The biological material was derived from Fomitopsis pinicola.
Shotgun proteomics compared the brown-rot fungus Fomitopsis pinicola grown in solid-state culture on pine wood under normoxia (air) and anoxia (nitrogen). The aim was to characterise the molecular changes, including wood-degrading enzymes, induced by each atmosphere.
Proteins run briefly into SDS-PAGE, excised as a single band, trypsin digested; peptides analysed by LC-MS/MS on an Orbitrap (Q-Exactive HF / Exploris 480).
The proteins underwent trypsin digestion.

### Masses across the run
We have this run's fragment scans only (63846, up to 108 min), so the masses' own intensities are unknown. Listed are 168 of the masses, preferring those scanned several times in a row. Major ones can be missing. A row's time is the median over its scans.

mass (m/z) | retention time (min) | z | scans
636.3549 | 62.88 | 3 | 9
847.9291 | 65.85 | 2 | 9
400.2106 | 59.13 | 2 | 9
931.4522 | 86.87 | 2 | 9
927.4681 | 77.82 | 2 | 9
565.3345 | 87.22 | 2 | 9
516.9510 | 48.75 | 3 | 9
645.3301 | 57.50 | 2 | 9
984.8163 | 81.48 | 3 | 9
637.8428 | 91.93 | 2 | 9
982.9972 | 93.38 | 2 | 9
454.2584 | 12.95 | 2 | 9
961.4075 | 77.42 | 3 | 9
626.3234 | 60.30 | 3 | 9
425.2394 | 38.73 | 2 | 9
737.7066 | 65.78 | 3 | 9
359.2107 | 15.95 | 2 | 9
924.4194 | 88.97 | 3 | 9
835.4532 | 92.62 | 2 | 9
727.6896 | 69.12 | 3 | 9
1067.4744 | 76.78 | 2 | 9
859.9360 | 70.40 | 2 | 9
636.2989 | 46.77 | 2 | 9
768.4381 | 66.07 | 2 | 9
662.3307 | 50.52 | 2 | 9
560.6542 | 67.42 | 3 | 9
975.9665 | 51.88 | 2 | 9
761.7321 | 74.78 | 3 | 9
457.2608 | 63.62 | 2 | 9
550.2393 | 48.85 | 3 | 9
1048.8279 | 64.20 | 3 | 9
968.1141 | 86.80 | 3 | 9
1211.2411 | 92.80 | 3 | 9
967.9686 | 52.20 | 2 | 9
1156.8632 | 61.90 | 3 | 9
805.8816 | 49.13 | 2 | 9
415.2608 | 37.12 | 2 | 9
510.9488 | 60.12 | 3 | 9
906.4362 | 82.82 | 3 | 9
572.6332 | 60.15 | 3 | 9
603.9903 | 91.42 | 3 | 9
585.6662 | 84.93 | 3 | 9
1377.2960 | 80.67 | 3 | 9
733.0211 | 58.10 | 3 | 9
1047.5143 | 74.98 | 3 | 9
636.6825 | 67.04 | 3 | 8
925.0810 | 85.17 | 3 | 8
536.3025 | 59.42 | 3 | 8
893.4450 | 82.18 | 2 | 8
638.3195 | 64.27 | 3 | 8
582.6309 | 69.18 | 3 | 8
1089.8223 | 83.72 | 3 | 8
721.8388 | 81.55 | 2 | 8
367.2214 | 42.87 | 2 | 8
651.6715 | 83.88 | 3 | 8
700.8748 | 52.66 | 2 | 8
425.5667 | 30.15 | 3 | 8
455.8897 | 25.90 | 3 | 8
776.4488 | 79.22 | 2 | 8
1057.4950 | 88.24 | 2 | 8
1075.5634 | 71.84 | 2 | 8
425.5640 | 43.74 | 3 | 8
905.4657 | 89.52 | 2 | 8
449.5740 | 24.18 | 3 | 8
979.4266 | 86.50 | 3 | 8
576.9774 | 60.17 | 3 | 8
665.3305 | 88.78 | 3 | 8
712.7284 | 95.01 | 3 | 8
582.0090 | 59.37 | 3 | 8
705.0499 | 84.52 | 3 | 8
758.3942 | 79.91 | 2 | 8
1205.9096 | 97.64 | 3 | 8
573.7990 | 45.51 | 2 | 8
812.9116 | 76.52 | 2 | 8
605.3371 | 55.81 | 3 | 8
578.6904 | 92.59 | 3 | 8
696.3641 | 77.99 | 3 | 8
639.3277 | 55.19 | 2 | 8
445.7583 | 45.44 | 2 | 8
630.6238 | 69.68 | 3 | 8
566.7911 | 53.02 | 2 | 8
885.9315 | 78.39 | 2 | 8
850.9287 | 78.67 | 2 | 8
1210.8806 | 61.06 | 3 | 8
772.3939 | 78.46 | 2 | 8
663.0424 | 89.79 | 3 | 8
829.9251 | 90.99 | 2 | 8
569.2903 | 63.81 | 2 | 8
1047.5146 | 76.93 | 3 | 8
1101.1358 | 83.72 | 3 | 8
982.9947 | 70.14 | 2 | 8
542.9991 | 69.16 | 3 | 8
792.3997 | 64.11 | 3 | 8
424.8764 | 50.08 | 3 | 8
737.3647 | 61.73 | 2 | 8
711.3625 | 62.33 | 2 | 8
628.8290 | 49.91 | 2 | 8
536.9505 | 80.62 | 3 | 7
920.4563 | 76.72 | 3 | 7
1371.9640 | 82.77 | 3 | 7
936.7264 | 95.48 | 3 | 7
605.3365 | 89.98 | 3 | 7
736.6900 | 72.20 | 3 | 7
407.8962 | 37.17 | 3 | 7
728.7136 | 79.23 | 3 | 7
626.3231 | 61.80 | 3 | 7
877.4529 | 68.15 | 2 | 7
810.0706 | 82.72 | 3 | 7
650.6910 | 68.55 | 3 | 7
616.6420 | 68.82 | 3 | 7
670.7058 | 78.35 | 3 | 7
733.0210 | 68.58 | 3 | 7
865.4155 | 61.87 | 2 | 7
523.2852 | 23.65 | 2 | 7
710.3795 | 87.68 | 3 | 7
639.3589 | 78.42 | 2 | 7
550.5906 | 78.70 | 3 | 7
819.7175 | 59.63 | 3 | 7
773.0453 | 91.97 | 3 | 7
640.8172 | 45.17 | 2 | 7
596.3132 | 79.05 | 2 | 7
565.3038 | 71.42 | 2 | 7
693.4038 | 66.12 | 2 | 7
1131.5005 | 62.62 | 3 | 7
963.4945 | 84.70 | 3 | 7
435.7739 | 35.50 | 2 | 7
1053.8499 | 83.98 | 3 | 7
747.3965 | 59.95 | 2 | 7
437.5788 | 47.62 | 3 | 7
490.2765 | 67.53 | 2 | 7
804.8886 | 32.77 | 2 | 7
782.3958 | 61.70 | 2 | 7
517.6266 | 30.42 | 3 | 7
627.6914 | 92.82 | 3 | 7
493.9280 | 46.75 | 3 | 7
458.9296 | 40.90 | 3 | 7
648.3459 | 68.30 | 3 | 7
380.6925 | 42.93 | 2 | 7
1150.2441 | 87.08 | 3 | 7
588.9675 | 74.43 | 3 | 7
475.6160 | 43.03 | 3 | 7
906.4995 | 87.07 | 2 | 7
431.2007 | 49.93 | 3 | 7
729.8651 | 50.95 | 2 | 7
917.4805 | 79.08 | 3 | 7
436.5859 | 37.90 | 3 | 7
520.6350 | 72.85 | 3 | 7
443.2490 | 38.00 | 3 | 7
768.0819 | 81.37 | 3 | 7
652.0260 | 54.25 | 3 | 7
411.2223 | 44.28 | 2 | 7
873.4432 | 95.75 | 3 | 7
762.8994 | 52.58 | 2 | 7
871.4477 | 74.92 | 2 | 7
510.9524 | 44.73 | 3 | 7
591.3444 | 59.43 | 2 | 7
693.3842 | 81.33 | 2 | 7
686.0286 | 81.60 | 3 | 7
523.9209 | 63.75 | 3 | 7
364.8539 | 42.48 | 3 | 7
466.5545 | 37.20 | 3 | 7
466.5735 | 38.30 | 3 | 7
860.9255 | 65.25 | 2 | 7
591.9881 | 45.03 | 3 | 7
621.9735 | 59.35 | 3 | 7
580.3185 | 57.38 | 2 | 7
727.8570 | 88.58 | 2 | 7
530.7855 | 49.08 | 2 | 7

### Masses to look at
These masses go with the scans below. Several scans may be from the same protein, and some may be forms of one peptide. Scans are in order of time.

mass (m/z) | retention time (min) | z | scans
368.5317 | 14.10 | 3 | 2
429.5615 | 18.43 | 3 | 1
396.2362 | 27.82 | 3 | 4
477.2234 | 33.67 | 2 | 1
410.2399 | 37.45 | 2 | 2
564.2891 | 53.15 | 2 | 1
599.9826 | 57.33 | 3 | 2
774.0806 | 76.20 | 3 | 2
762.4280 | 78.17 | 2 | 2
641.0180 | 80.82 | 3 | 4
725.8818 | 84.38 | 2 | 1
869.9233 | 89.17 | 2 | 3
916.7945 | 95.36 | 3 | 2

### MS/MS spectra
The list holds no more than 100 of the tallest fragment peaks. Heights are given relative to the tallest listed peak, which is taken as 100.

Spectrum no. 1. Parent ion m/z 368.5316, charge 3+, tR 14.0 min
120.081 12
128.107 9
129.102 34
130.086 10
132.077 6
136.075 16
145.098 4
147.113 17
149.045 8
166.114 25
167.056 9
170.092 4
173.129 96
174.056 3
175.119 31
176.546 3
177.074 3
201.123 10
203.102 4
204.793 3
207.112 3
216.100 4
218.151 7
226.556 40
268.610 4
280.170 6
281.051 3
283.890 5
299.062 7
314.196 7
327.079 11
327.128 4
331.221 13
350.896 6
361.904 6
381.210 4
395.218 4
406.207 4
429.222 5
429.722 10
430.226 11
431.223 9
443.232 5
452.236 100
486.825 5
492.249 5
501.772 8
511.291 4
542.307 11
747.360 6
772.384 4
Leading candidate: TVGGTELDRR, probability 0.99
Fragment assignments:
166.114 → y2++
173.129 → a2
175.119 → y1
201.123 → b2
216.100 → GGT internal
280.170 → y4++
314.196 → y2-NH3
331.221 → y2
395.218 → y6++
429.222 → y3-NH3
443.232 → y8-H2O++
452.236 → y8++
501.772 → y9++
542.307 → y4-NH3

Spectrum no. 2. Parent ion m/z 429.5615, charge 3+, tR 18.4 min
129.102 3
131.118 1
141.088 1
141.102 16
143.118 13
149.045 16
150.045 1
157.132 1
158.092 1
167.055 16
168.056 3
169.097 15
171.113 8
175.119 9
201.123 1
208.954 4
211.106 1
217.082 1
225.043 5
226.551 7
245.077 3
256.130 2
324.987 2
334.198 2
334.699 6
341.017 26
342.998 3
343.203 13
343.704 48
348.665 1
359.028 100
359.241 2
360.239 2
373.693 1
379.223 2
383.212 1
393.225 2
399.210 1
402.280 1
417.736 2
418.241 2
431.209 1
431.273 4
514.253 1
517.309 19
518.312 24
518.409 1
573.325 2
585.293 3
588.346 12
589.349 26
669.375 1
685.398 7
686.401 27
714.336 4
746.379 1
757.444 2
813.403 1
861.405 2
Leading candidate: LQALDGEEAGKR, probability 0.90
Fragment assignments:
158.092 → y1-NH3
175.119 → y1
360.239 → y3
373.693 → y7++
431.209 → y8++
431.273 → y4
746.379 → y7
861.405 → y8
Probable co-eluting peptide: VAPASAAIR (2+), giving b2 171.113, y3 359.241, y5 517.309, y6 588.346, y7 685.398

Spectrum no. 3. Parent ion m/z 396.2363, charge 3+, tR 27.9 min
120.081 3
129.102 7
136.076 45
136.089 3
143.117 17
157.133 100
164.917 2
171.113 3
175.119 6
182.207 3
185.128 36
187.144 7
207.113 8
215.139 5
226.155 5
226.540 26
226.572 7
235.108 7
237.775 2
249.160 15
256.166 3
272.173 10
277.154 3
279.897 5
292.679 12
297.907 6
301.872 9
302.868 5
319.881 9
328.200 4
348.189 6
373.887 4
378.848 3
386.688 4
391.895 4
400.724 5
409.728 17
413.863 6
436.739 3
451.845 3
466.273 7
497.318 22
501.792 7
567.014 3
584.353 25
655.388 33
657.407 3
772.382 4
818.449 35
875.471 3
Leading candidate: ALALYASPKPR, probability 0.99
Fragment assignments:
136.076 → imm. Y
157.133 → a2
175.119 → y1
185.128 → b2
207.113 → YA-CO internal
226.155 → PK internal
235.108 → YA internal
249.160 → y4++
256.166 → b3
272.173 → y2
277.154 → LY internal
292.679 → y5++
328.200 → y6++
348.189 → ALY internal
400.724 → y7-H2O++
409.728 → y7++
466.273 → y8++
497.318 → y4
501.792 → y9++
584.353 → y5
655.388 → y6
818.449 → y7

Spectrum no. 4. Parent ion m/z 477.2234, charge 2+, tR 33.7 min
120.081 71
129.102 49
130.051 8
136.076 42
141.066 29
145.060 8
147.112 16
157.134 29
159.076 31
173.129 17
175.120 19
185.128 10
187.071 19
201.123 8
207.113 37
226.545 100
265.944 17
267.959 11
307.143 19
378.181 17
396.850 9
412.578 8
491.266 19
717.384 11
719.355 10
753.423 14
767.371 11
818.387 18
Leading candidate: ADFEIAC(cam)K, probability 0.99
Fragment assignments:
120.081 → imm. F
129.102 → y1-H2O
147.112 → y1
159.076 → a2
187.071 → b2
307.143 → y2
378.181 → y3
491.266 → y4
767.371 → y6

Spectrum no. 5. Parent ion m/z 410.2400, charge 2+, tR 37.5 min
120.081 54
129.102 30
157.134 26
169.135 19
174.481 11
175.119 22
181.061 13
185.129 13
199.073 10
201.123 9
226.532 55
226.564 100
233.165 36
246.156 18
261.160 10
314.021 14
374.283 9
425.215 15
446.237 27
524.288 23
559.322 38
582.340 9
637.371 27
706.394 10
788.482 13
Leading candidate: LFIAEAR, probability 0.99
Fragment assignments:
120.081 → imm. F
175.119 → y1
233.165 → a2
246.156 → y2
261.160 → b2
446.237 → y4
559.322 → y5
706.394 → y6

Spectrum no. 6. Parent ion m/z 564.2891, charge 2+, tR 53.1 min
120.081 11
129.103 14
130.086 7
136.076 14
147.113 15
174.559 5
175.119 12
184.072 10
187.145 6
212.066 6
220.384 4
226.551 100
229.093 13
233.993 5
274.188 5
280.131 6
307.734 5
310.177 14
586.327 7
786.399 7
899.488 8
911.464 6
Leading candidate: NNLEAYLYK, probability 0.99
Fragment assignments:
129.103 → y1-H2O
130.086 → y1-NH3
136.076 → imm. Y
147.113 → y1
212.066 → b2-NH3
229.093 → b2
310.177 → y2
586.327 → y4
786.399 → y6
899.488 → y7

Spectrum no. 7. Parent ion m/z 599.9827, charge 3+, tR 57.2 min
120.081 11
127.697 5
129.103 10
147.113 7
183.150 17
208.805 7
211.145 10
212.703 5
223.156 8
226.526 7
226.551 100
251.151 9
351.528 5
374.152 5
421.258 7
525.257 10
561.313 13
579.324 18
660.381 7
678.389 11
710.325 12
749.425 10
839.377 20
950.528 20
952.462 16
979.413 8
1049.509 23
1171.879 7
Leading candidate: HALVASVAPLEFC(cam)QGAK, probability 0.99
Fragment assignments:
120.081 → imm. F
129.103 → y1-H2O
147.113 → y1
183.150 → PL-CO internal
211.145 → PL internal
421.258 → b4
525.257 → y9++
561.313 → b6-H2O
579.324 → b6
660.381 → b7-H2O
678.389 → b7
710.325 → y6
749.425 → b8
839.377 → y7
952.462 → y8
1049.509 → y9

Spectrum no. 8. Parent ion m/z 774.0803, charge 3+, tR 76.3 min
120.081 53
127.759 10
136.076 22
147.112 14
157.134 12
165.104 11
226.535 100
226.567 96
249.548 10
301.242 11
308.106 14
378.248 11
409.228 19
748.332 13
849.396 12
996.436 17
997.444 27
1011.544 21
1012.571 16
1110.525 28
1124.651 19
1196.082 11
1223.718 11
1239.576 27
Leading candidate: IAQNVNADEAAVLGAALHGASLSK, probability 0.60; else another sequence or form, probability 0.40
Fragment assignments:
147.112 → y1
157.134 → a2
1011.544 → y11
1124.651 → y12
1223.718 → y13

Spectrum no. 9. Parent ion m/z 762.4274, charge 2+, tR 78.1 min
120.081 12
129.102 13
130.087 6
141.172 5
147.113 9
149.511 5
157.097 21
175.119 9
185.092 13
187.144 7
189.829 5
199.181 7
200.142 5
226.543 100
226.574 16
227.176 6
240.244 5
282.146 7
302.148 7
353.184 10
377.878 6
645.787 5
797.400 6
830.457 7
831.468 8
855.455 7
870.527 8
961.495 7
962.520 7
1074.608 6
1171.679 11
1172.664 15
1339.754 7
Leading candidate: SPPAPGFPTELLVAK, probability 0.90
Fragment assignments:
120.081 → imm. F
129.102 → y1-H2O
130.087 → y1-NH3
147.113 → y1
157.097 → a2
185.092 → b2
282.146 → b3
302.148 → PGF internal
353.184 → b4
870.527 → y8
1074.608 → y10
1171.679 → y11
1339.754 → y13

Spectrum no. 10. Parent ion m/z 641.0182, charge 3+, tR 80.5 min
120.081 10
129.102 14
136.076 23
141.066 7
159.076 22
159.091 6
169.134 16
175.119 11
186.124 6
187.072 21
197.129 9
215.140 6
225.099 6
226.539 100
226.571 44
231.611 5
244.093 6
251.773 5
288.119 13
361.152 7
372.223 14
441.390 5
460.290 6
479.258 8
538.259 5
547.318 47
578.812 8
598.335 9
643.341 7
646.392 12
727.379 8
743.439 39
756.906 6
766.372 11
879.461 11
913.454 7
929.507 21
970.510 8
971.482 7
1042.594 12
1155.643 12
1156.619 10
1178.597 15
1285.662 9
Leading candidate: TGELLDHILGEPVSATLR, probability 0.99
Fragment assignments:
141.066 → b2-H2O
159.076 → b2
175.119 → y1
186.124 → y3-H2O++
288.119 → b3
372.223 → y7++
460.290 → y4
479.258 → LLDH internal
547.318 → y5
646.392 → y6
743.439 → y7
766.372 → b7
879.461 → b8
929.507 → y9
1042.594 → y10
1178.597 → b11

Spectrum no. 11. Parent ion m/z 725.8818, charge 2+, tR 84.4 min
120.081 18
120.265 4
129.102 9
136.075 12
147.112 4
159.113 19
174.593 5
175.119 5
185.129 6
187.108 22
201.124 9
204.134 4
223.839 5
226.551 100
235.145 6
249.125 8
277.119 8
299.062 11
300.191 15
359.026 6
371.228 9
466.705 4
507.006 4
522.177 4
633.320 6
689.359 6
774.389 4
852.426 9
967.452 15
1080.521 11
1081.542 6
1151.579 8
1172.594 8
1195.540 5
Leading candidate: SVLAIDYGADWIK, probability 0.99
Fragment assignments:
129.102 → y1-H2O
136.075 → imm. Y
147.112 → y1
159.113 → a2
187.108 → b2
300.191 → b3
371.228 → b4
689.359 → y6
852.426 → y7
967.452 → y8
1080.521 → y9
1151.579 → y10

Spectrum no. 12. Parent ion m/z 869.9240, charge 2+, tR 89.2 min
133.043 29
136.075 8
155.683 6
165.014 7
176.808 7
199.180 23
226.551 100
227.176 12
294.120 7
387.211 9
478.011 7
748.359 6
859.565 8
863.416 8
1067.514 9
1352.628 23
Leading candidate: LIC(cam)PSTGFDIIEDMK, probability 0.90
Fragment assignments:
133.043 → imm. C(cam)
199.180 → a2
227.176 → b2
387.211 → b3
863.416 → y7
1067.514 → y9
1352.628 → y12

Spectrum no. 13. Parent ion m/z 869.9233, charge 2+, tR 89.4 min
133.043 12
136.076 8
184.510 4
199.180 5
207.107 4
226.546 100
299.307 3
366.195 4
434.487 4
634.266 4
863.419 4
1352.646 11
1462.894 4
Leading candidate: LIC(cam)PSTGFDIIEDMK, probability 0.60; else another sequence or form, probability 0.40
Fragment assignments:
133.043 → imm. C(cam)
199.180 → a2
863.419 → y7
1352.646 → y12

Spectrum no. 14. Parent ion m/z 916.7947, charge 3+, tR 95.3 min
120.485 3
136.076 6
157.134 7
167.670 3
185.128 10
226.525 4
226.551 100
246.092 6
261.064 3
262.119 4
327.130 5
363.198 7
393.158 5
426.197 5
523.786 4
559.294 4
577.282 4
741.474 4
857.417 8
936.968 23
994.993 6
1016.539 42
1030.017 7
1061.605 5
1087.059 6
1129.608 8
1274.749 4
Leading candidate: ALMNFLADPSFSTSHLPAGLSLDSTR, probability 0.90
Fragment assignments:
157.134 → a2
185.128 → b2
363.198 → y3
393.158 → MNF internal
577.282 → b5
936.968 → y18++
1016.539 → y10
1030.017 → y20++
1129.608 → y11

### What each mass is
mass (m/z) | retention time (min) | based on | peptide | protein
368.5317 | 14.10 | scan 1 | TVGGTELDRR | Actin-like ATPase domain-containing protein (S8E252)
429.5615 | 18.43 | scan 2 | LQALDGEEAGKR | Actin-like ATPase domain-containing protein (S8E252)
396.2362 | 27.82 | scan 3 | ALALYASPKPR | Uncharacterized protein (S8EGC0)
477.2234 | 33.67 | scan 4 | ADFEIAC(cam)K | Actin-like ATPase domain-containing protein (S8E252)
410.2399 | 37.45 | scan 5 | LFIAEAR | Actin-like ATPase domain-containing protein (S8E252)
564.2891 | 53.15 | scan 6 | NNLEAYLYK | Actin-like ATPase domain-containing protein (S8E252)
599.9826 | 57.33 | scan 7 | HALVASVAPLEFC(cam)QGAK | Uncharacterized protein (S8EGC0)
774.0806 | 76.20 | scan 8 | IAQNVNADEAAVLGAALHGASLSK (uncertain) | Actin-like ATPase domain-containing protein (S8E252), if the peptide is right
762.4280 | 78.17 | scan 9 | SPPAPGFPTELLVAK | Actin-like ATPase domain-containing protein (S8E252)
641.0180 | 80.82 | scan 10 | TGELLDHILGEPVSATLR | Uncharacterized protein (S8EGC0)
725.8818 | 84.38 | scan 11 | SVLAIDYGADWIK | Actin-like ATPase domain-containing protein (S8E252)
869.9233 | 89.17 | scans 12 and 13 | LIC(cam)PSTGFDIIEDMK | Uncharacterized protein (S8EGC0)
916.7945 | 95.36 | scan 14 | ALMNFLADPSFSTSHLPAGLSLDSTR | Uncharacterized protein (S8EGC0)

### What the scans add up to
- Scans 1, 2, 4, 5, 6, 9 and 11: 7 peptides of Actin-like ATPase domain-containing protein (FOMPIDRAFT_1024442, S8E252, Fomitopsis schrenkii). These scans cover residues 26-38, 261-270, 334-341, 487-501, 625-636, 643-651 and 740-746 of its 873 residues. Scan 8 may belong here too.
- Scans 3, 7, 10, 12 and 14: 5 peptides of Uncharacterized protein (FOMPIDRAFT_63286, S8EGC0, Fomitopsis schrenkii). These scans cover residues 64-104, 119-129, 206-223 and 294-310 of its 337 residues. Scan 13 may belong here too.